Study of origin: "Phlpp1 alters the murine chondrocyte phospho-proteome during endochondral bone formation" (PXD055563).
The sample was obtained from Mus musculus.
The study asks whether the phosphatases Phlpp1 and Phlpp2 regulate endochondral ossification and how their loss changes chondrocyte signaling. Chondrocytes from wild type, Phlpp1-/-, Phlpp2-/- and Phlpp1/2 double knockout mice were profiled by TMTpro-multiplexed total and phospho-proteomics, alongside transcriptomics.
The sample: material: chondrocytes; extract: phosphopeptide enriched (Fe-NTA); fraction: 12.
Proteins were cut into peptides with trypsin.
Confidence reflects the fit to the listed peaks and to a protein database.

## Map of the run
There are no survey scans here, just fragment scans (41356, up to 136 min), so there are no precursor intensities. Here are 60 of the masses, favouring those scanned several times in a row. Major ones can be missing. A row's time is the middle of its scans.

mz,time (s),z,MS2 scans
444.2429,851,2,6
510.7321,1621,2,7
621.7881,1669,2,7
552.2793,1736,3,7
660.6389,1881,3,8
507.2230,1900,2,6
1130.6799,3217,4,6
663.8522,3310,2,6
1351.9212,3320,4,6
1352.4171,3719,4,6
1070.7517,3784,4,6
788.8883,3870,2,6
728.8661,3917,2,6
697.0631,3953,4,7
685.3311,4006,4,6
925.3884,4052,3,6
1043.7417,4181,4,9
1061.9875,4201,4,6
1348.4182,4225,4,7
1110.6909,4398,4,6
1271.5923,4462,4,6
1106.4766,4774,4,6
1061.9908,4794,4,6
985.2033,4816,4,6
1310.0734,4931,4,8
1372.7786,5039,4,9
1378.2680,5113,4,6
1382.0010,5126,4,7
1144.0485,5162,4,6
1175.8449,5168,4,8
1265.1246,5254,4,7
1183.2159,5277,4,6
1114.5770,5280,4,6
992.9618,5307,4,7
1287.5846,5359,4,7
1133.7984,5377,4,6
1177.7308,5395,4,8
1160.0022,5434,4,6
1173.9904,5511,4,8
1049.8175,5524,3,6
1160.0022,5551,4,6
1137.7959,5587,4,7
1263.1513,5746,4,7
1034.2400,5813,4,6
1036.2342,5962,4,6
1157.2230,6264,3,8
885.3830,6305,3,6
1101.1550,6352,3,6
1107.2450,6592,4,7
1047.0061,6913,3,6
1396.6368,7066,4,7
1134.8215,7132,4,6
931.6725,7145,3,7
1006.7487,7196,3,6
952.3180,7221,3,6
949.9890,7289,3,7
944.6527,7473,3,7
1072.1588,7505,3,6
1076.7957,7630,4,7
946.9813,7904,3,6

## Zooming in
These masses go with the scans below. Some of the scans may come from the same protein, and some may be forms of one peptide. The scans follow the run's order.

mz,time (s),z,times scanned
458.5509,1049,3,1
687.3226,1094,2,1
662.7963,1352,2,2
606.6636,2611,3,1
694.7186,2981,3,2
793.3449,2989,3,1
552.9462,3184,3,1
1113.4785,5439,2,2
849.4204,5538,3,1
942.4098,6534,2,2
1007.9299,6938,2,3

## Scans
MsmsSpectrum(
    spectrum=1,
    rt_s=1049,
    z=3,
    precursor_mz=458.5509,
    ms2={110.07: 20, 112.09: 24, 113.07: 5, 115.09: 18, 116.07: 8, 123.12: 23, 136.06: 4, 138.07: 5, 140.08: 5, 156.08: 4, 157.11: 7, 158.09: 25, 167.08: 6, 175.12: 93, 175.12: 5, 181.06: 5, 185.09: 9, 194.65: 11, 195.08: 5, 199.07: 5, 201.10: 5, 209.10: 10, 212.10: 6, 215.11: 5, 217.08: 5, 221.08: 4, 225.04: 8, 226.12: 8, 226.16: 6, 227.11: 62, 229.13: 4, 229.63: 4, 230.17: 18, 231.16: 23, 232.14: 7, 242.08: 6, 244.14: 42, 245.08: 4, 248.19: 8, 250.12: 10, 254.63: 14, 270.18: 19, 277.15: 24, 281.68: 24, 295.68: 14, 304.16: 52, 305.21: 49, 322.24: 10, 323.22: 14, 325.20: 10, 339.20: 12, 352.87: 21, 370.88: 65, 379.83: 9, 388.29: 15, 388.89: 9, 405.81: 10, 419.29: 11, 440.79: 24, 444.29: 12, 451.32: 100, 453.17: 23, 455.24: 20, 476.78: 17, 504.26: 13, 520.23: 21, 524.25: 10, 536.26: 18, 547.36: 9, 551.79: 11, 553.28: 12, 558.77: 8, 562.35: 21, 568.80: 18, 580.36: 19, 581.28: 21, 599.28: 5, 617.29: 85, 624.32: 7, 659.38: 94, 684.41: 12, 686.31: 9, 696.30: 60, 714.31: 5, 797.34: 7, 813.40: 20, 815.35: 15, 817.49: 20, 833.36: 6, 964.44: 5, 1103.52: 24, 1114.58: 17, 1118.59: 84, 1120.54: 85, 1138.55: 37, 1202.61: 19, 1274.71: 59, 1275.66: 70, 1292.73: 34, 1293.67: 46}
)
Peaks accounted for:
b3-H3PO4+ 659.38
y1+ 175.12
y5+ 617.29
y2+ 304.16
whole tag 305.21
y1-NH3+ 158.09
Imm-R-NH3 112.09
b1++ 231.16
y4+ 520.23
y7-H3PO4+ 815.35
b2++ 295.68
y6-H3PO4+ 686.31
y1-H2O+ 157.11
y5-H2O+ 599.28
Top hit: [TMTpro]-RES[Phospho]PSEER, 99%

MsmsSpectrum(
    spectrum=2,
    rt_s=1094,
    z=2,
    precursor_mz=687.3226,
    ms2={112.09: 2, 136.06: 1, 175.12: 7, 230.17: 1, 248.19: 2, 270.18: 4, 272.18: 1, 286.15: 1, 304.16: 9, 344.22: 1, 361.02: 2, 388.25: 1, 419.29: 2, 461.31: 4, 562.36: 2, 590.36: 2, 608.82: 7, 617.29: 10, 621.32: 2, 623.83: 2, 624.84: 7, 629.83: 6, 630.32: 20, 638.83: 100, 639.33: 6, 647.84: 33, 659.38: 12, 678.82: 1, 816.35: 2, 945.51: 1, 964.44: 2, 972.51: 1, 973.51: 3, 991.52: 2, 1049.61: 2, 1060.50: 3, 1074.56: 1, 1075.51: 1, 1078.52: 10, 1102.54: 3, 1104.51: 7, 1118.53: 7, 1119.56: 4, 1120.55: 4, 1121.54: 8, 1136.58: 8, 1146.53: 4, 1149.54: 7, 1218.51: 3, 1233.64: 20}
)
The same neutral mass as scan 1, in a different charge state. Recurring here: that scan's y1+, y2+ and y5+.
Peaks accounted for:
b3-H3PO4+ 659.38
y5+ 617.29
y2+ 304.16
y1+ 175.12
b1+ 461.31
Imm-R-NH3 112.09
a2+ 562.36
b2+ 590.36
y2-H2O+ 286.15
b6-H3PO4+ 972.51
Top hit: [TMTpro]-RES[Phospho]PSEER, 90%

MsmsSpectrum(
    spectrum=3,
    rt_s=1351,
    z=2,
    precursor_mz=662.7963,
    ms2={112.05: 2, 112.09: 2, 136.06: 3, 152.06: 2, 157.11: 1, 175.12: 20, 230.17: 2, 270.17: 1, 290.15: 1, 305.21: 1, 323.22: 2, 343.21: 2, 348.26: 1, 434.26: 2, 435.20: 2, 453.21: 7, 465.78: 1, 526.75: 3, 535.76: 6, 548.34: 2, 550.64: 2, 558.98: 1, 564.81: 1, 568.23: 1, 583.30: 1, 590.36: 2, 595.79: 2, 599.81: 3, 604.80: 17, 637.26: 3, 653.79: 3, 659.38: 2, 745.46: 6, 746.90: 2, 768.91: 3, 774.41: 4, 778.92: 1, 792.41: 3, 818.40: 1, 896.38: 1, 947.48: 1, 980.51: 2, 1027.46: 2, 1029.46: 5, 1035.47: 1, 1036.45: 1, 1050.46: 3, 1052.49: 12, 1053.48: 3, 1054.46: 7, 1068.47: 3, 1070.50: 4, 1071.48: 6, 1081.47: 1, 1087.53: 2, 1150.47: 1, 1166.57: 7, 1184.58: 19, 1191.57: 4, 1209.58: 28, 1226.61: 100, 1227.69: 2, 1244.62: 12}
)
Peaks accounted for:
y1+ 175.12
b6-H3PO4+ 1052.49
y3+ 453.21
b4-H3PO4+ 774.41
p-H2O++ 653.79
b6-H3PO4++ 526.75
y5-H3PO4+ 637.26
y3-H2O+ 435.20
b2+ 590.36
b1+ 434.26
Imm-R-NH3 112.09
b3-H3PO4+ 659.38
y4+ 568.23
y2+ 290.15
whole tag 305.21
y1-H2O+ 157.11
b6+ 1150.47
Top hit: [TMTpro]-ERS[Phospho]DYDR, 99%

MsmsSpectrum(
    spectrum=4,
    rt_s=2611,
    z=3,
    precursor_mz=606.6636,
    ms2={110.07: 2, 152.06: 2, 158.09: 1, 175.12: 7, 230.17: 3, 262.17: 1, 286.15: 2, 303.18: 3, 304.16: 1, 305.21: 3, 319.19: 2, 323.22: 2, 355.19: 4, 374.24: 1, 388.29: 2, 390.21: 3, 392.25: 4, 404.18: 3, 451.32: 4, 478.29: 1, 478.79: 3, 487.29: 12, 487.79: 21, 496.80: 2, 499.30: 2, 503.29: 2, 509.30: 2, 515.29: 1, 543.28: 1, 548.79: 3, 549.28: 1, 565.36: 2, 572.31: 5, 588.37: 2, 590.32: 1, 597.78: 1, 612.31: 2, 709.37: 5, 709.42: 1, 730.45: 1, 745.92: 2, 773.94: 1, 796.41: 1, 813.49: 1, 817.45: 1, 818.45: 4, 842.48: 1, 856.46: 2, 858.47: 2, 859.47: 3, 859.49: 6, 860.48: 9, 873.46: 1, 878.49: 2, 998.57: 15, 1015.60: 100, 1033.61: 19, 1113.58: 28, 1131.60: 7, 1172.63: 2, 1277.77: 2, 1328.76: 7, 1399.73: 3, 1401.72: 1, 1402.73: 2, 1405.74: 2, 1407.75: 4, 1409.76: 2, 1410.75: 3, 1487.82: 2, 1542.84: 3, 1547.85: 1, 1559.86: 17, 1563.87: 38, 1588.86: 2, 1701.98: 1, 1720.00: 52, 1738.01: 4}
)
Peaks accounted for:
y1+ 175.12
y10-H3PO4+ 1328.76
b1+ 392.25
whole tag 305.21
y2+ 303.18
b7+ 1277.77
b3+ 588.37
y2-NH3+ 286.15
b9-H3PO4++ 709.42
y1-NH3+ 158.09
Top hit: [TMTpro]-SPVAGEK[TMTpro]AS[Phospho]QR, 90%

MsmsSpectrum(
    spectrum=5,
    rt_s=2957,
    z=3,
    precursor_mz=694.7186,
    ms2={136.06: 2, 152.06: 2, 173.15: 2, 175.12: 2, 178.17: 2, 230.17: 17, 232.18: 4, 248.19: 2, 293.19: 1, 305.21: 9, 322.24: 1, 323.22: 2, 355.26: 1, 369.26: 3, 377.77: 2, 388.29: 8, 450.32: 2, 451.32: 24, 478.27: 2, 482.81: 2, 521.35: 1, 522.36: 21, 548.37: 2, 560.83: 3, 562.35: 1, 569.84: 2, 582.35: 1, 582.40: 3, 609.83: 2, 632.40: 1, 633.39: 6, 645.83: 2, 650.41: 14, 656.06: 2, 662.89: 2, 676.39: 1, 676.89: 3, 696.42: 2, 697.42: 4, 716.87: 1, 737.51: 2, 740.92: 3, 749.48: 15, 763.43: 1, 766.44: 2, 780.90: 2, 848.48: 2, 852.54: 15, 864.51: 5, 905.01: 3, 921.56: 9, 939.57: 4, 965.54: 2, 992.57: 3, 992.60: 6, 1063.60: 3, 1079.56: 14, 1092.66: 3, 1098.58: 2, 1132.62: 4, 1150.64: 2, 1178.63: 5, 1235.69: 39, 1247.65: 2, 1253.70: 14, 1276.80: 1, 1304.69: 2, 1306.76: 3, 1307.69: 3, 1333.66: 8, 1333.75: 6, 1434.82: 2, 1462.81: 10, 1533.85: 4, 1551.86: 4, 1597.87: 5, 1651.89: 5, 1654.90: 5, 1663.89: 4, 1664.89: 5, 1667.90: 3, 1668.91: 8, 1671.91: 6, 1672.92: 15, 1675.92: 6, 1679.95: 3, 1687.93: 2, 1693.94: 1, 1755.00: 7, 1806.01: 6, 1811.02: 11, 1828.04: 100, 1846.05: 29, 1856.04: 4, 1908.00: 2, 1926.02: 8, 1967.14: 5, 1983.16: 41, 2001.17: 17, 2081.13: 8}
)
Peaks accounted for:
b6-H3PO4+ 1235.69
y1+ 451.32
y2+ 522.36
b2+ 852.54
y4+ 749.48
y3+ 650.41
b8-H3PO4+ 1462.81
whole tag 305.21
b3-H3PO4+ 921.56
b6+ 1333.66
y3-NH3+ 633.39
b4-H3PO4+ 992.60
y5+ 864.51
b9-H3PO4+ 1533.85
y8-H3PO4+ 1132.62
y7+ 1063.60
b5-H3PO4++ 560.83
y6+ 992.57
b1++ 369.26
b1+ 737.51
y9-H3PO4+ 1247.65
b8++ 780.90
b5++ 609.83
y3-H2O+ 632.40
b7++ 716.87
Top hit: [TMTpro]-K[TMTpro]DS[Phospho]AQDVQAK[TMTpro], 99%

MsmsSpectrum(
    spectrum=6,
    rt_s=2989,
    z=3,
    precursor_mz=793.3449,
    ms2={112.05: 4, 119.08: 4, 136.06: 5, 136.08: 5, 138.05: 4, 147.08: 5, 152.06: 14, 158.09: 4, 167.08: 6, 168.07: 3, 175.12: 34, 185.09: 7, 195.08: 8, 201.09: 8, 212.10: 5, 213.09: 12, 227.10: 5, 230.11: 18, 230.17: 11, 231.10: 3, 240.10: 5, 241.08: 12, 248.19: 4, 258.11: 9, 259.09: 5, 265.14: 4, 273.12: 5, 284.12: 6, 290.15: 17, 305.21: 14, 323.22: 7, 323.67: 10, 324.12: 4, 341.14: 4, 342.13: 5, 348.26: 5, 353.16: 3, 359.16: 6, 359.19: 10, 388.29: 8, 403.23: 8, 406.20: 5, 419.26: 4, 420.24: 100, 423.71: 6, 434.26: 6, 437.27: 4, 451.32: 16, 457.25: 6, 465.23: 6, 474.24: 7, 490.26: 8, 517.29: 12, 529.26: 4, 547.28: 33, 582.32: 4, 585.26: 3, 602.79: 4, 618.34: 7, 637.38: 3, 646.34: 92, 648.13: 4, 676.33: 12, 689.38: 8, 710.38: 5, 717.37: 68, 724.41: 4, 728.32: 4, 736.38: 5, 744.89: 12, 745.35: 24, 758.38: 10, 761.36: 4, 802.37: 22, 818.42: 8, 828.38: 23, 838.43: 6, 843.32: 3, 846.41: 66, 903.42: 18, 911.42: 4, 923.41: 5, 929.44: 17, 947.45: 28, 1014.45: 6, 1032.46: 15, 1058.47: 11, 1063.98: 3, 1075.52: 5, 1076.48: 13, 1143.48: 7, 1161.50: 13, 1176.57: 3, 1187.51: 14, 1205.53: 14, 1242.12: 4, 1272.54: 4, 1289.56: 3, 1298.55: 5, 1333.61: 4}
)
Peaks accounted for:
b1+ 420.24
b3+ 646.34
b4+ 717.37
b5+ 846.41
y1+ 175.12
y5+ 547.28
y7-H3PO4+ 745.35
int(TQ) 230.11
y2+ 290.15
y11-H3PO4+ 1205.53
whole tag 305.21
y10-H3PO4+ 1076.48
int(ET-H2O) 213.09
y6+ 676.33
b2+ 517.29
int(EE-H2O) 241.08
int(QE) 258.11
a5+ 818.42
a4+ 689.38
int(EA) 201.09
y4+ 490.26
y3+ 403.23
a3+ 618.34
int(ETQ) 359.16
y2-NH3+ 273.12
int(PE) 227.10
int(EE) 259.09
int(QE-H2O) 240.10
b7+ 1075.52
int(TQ-H2O) 212.10
b9+ 1333.61
y5-H2O++ 265.14
y1-NH3+ 158.09
int(ETQ-H2O) 341.14
y7+ 843.32
int(ET) 231.10
Top hit: [TMTpro]-DPEAETQEETTS[Phospho]EGSIDR, 98%

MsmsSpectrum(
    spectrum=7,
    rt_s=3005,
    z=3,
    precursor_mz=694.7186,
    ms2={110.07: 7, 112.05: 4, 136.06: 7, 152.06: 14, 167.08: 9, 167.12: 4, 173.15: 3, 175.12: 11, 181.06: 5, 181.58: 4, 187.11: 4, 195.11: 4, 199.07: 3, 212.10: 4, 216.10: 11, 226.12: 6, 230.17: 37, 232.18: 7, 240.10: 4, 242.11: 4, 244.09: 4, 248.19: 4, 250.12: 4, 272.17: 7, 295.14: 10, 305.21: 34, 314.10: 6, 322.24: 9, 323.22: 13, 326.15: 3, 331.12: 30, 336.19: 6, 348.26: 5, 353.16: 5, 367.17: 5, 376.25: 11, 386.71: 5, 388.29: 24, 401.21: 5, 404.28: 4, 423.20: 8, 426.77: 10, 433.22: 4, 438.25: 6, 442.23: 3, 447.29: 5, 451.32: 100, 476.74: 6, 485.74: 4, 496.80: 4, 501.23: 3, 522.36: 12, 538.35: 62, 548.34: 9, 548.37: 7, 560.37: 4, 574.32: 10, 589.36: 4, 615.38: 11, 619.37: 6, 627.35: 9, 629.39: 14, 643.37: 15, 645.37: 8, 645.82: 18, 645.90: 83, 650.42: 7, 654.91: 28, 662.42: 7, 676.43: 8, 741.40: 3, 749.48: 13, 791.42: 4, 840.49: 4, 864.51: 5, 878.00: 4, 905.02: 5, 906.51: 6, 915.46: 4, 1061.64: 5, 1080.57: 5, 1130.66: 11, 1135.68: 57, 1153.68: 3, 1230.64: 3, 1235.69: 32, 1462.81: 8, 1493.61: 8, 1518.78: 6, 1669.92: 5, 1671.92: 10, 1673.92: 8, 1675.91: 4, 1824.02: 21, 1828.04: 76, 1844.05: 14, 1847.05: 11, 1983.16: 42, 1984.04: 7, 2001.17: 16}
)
The same precursor as scan 5. Recurring here: that scan's y1+, y2+, y3+, y4+ and y5+.
Peaks accounted for:
y1+ 451.32
whole tag 305.21
b6-H3PO4+ 1235.69
y4+ 749.48
y2+ 522.36
b2++ 426.77
b8-H3PO4+ 1462.81
y3+ 650.42
y5+ 864.51
b4-H3PO4++ 496.80
Top hit: [TMTpro]-K[TMTpro]DS[Phospho]AQDVQAK[TMTpro], 99%

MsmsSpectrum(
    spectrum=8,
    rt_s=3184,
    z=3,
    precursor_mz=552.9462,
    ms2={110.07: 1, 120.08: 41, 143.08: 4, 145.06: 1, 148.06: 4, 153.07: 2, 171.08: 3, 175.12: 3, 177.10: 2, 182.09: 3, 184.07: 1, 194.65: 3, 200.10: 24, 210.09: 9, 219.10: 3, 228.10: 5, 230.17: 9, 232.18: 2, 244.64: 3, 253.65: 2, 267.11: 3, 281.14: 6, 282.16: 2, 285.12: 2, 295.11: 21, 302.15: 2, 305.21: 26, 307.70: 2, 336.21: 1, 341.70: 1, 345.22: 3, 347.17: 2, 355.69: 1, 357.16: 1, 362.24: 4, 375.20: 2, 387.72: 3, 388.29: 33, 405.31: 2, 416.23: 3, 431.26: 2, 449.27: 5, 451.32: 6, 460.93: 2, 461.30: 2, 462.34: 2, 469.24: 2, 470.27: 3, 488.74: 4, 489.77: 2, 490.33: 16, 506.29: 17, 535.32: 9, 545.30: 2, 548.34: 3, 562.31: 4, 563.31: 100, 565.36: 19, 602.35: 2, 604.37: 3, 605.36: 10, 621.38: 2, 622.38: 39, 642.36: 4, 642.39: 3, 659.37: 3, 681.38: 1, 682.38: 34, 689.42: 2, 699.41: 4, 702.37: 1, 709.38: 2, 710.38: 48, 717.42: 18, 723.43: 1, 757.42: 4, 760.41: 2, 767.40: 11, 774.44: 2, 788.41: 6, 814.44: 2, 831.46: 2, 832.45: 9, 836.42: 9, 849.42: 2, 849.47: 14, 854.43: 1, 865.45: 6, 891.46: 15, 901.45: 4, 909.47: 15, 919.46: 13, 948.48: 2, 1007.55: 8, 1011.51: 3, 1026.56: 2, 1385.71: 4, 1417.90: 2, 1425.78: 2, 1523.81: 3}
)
Peaks accounted for:
b4+ 563.31
b5+ 710.38
Imm-F 120.08
y3+ 622.38
a5+ 682.38
whole tag 305.21
y2+ 565.36
b3+ 506.29
int(GK[TMTpro]) 490.33
y6-H3PO4+ 849.47
b6+ 767.40
y3-NH3+ 605.36
b7-H3PO4+ 836.42
a4+ 535.32
b2+ 449.27
b1+ 362.24
y2-NH3+ 548.34
y3-H2O+ 604.37
b2-H2O+ 431.26
int(GK[TMTpro]-CO) 462.34
b4-H2O+ 545.30
int(SG) 145.06
y4+ 723.43
Top hit: [TMTpro]-GSGGFGS[Phospho]TGK[TMTpro]N, 95%

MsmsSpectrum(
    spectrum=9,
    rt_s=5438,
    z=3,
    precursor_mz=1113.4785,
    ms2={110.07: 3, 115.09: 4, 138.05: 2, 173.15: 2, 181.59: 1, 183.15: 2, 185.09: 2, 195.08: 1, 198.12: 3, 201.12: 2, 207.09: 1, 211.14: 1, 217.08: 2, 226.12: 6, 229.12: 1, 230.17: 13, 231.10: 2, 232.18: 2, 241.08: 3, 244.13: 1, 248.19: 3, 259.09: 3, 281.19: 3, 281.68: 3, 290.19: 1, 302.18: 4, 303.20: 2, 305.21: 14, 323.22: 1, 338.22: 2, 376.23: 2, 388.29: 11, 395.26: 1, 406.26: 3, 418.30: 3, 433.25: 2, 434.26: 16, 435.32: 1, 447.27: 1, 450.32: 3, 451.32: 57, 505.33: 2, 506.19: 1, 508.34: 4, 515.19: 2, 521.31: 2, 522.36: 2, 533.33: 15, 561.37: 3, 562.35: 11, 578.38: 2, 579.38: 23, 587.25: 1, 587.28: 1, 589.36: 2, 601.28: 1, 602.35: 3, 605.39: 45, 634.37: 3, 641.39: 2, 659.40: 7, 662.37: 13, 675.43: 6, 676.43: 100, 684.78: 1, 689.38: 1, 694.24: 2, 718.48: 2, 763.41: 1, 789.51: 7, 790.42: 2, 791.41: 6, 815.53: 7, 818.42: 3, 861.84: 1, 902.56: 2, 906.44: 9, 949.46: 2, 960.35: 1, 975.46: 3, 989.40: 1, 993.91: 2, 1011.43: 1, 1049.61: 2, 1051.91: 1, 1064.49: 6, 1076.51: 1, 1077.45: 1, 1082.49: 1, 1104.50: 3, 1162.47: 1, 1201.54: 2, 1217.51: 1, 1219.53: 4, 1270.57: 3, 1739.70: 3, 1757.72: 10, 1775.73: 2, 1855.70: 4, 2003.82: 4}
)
Peaks accounted for:
y1+ 451.32
y3+ 605.39
b2+ 533.33
whole tag 305.21
y5+ 815.53
b7-H3PO4+ 1064.49
b13-H3PO4+ 1855.70
y2+ 508.34
Imm-H 110.07
y20-H3PO4++ 1270.57
b1+ 418.30
b5-H3PO4+ 818.42
b3-H3PO4+ 602.35
a2+ 505.33
y3++ 303.20
y6+ 902.56
y4+ 718.48
b6-H3PO4+ 949.46
b8-H3PO4+ 1201.54
b7+ 1162.47
b8-H3PO4++ 601.28
b9-H3PO4++ 684.78
y15-NH3++ 1011.43
b4-H3PO4+ 689.38
Top hit: [TMTpro]-LDS[Phospho]SEMDHS[Phospho]ENEDYTMSSPLPGK[TMTpro] with an M+1 precursor, 70%; [TMTpro]-LDSS[Phospho]EMDHS[Phospho]ENEDYTMSSPLPGK[TMTpro] with an M+1 precursor, 15%; [TMTpro]-LDS[Phospho]SEMDHSENEDYTMS[Phospho]SPLPGK[TMTpro] with an M+1 precursor, 5%; [TMTpro]-LDS[Phospho]SEMDHSENEDYT[Phospho]MSSPLPGK[TMTpro] with an M+1 precursor, 5%
Localization is not certain.

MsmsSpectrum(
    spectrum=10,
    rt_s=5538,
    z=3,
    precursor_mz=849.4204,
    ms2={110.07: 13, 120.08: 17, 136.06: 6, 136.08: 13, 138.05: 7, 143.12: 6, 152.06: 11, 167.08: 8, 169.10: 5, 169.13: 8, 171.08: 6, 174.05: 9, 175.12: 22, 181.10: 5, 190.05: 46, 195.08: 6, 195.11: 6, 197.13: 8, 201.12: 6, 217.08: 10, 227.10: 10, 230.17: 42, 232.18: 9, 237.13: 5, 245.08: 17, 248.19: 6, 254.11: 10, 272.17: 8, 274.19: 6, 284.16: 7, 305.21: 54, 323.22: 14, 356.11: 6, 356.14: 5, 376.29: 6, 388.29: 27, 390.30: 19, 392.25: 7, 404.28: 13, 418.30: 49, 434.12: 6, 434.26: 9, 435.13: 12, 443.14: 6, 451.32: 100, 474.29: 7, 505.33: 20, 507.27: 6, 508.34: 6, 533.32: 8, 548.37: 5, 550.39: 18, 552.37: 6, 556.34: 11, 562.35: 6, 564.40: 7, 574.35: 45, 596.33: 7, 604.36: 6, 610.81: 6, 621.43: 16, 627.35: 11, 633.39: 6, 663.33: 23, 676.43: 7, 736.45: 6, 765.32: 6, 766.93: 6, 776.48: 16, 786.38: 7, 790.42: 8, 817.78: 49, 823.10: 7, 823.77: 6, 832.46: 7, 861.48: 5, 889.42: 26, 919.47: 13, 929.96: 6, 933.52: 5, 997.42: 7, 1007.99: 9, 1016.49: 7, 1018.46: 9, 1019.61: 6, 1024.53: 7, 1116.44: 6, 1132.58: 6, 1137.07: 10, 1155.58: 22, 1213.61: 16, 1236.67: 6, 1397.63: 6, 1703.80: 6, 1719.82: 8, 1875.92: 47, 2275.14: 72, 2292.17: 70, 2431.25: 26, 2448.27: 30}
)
Peaks accounted for:
y1+ 451.32
whole tag 305.21
b1+ 418.30
b2+ 505.33
a1+ 390.30
y4+ 736.45
y2+ 548.37
Top hit: [TMTpro]-LSTT[Phospho]M[Oxidation]QGS[Phospho]VQTVPSTPK[TMTpro], 10%; [TMTpro]-LST[Phospho]T[Phospho]M[Oxidation]QGSVQTVPSTPK[TMTpro], 10%; [TMTpro]-LST[Phospho]TM[Oxidation]QGS[Phospho]VQTVPSTPK[TMTpro], 5%; [TMTpro]-LSTT[Phospho]M[Oxidation]QGSVQT[Phospho]VPSTPK[TMTpro], 5%
Localization is not certain.

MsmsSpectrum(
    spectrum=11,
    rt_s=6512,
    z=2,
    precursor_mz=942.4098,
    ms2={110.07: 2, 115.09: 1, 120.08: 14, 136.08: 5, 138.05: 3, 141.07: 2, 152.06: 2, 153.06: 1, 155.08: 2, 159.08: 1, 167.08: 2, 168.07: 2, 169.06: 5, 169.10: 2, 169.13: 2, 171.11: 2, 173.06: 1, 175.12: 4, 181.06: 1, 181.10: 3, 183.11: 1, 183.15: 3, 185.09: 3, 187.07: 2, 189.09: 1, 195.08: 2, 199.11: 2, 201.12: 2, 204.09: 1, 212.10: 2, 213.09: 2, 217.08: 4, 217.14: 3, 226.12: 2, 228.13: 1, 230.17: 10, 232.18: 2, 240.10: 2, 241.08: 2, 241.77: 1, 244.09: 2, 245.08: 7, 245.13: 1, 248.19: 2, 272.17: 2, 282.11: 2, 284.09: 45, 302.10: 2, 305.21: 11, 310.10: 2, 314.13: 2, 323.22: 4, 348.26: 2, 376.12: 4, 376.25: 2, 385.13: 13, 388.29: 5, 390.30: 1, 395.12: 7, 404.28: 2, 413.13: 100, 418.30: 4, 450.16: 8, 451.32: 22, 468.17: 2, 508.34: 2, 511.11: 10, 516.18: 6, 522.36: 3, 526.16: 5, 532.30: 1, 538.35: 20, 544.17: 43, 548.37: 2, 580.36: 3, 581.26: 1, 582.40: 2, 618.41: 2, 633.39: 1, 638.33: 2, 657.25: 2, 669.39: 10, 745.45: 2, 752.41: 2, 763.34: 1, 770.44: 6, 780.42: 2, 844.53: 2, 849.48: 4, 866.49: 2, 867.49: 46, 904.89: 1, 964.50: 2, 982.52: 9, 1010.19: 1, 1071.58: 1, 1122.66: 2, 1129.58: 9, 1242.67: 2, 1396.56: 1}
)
Peaks accounted for:
b4-H3PO4+ 413.13
y5+ 867.49
b3-H3PO4+ 284.09
b5-H3PO4+ 544.17
y1+ 451.32
y2+ 538.35
Imm-F 120.08
whole tag 305.21
b4+ 511.11
y3+ 669.39
y6+ 982.52
y7+ 1129.58
int(DE) 245.08
y4+ 770.44
b2-H3PO4+ 169.06
y5-H2O+ 849.48
int(DEM) 376.12
int(DE-CO) 217.08
int(MI-CO) 217.14
int(DP-CO) 185.09
int(PT-H2O) 181.10
y8+ 1242.67
int(PT) 199.11
int(DP) 213.09
int(GDE) 302.10
int(PT-CO) 171.11
b6-H3PO4+ 657.25
int(DPT) 314.13
int(MI) 245.13
int(GD) 173.06
Top hit: [Acetyl]-S[Phospho]GDEMIFDPTMSK[TMTpro], 99%

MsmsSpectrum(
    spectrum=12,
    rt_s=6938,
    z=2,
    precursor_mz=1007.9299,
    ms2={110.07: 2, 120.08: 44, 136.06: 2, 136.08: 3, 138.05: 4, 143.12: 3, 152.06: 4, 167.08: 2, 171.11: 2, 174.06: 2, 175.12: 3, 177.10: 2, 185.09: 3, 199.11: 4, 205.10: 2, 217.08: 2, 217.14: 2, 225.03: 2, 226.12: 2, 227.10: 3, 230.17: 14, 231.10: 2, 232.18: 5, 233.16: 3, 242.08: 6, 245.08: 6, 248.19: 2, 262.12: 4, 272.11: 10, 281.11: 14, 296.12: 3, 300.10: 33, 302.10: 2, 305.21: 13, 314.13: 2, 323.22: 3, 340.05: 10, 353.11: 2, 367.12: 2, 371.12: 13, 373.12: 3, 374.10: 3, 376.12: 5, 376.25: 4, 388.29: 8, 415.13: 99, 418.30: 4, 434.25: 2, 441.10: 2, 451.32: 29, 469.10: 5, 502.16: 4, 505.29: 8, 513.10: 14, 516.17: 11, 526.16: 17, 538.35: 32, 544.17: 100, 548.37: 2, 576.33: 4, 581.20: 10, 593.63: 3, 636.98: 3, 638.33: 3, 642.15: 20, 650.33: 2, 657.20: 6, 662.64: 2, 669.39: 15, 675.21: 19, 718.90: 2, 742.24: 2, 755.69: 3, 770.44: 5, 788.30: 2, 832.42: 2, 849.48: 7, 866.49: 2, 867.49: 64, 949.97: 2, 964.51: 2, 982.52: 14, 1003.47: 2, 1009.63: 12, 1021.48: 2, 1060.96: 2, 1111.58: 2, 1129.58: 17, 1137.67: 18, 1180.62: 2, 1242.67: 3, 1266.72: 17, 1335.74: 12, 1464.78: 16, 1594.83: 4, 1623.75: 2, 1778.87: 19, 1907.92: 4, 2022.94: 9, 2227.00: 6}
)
Compared with scan 11, the neutral mass is about 131.04 Da heavier. Shared peaks include that scan's y1+, y2+, y3+, y4+, y5+, y6+, y7+ and y8+. Shifted by that mass: that scan's b4+ to 642.15 (b5+ here).
Peaks accounted for:
b5-H3PO4+ 544.17
b4-H3PO4+ 415.13
y5+ 867.49
Imm-F 120.08
b3-H3PO4+ 300.10
y2+ 538.35
y1+ 451.32
b5+ 642.15
b6-H3PO4+ 675.21
y7+ 1129.58
y3+ 669.39
b4+ 513.10
y6+ 982.52
whole tag 305.21
int(S[Phospho]GD) 340.05
y5-H2O+ 849.48
int(DE) 245.08
int(S[Phospho]GDE) 469.10
y4+ 770.44
int(DEM) 376.12
int(PT) 199.11
y8+ 1242.67
int(DPT-H2O) 296.12
int(GDE) 302.10
y6-H2O+ 964.51
b7-H3PO4+ 788.30
y7-H2O+ 1111.58
int(S[Phospho]G) 225.03
int(DPT) 314.13
int(PT-CO) 171.11
b1+ 174.06
int(DE-CO) 217.08
Top hit: [Acetyl]-MS[Phospho]GDEMIFDPTMSK[TMTpro], 99%

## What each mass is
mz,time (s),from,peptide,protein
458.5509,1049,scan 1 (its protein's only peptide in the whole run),[TMTpro]-RES[Phospho]PSEER,Mideas (rests on one peptide)
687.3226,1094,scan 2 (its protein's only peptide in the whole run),[TMTpro]-RES[Phospho]PSEER,Mideas (rests on one peptide)
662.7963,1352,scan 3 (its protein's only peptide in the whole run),[TMTpro]-ERS[Phospho]DYDR,Srrt (rests on one peptide)
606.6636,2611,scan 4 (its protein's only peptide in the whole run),[TMTpro]-SPVAGEK[TMTpro]AS[Phospho]QR,Ctdspl (rests on one peptide)
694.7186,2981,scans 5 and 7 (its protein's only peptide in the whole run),[TMTpro]-K[TMTpro]DS[Phospho]AQDVQAK[TMTpro],Flii (rests on one peptide)
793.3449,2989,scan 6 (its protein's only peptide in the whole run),[TMTpro]-DPEAETQEETTS[Phospho]EGSIDR,Slc45a4 (rests on one peptide)
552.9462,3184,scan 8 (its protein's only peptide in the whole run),[TMTpro]-GSGGFGS[Phospho]TGK[TMTpro]N,Dut (rests on one peptide)
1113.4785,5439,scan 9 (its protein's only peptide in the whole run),[TMTpro]-LDS[Phospho]SEMDHS[Phospho]ENEDYTMSSPLPGK[TMTpro] with an M+1 precursor (site uncertain),Pds5b (rests on one peptide)
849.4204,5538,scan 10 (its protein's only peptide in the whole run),[TMTpro]-LSTT[Phospho]M[Oxidation]QGS[Phospho]VQTVPSTPK[TMTpro] (only a guess),"Uncharacterized protein (A0A9L6KDT8), if the peptide is right (rests on one peptide)"
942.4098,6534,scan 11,[Acetyl]-S[Phospho]GDEMIFDPTMSK[TMTpro],Eif2s2
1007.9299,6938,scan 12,[Acetyl]-MS[Phospho]GDEMIFDPTMSK[TMTpro],Eif2s2

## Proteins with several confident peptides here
- Scans 11 and 12: 2 peptides of Eukaryotic translation initiation factor 2 subunit 2 (Eif2s2, Q99L45). These scans cover residues 1-14 of its 331 residues.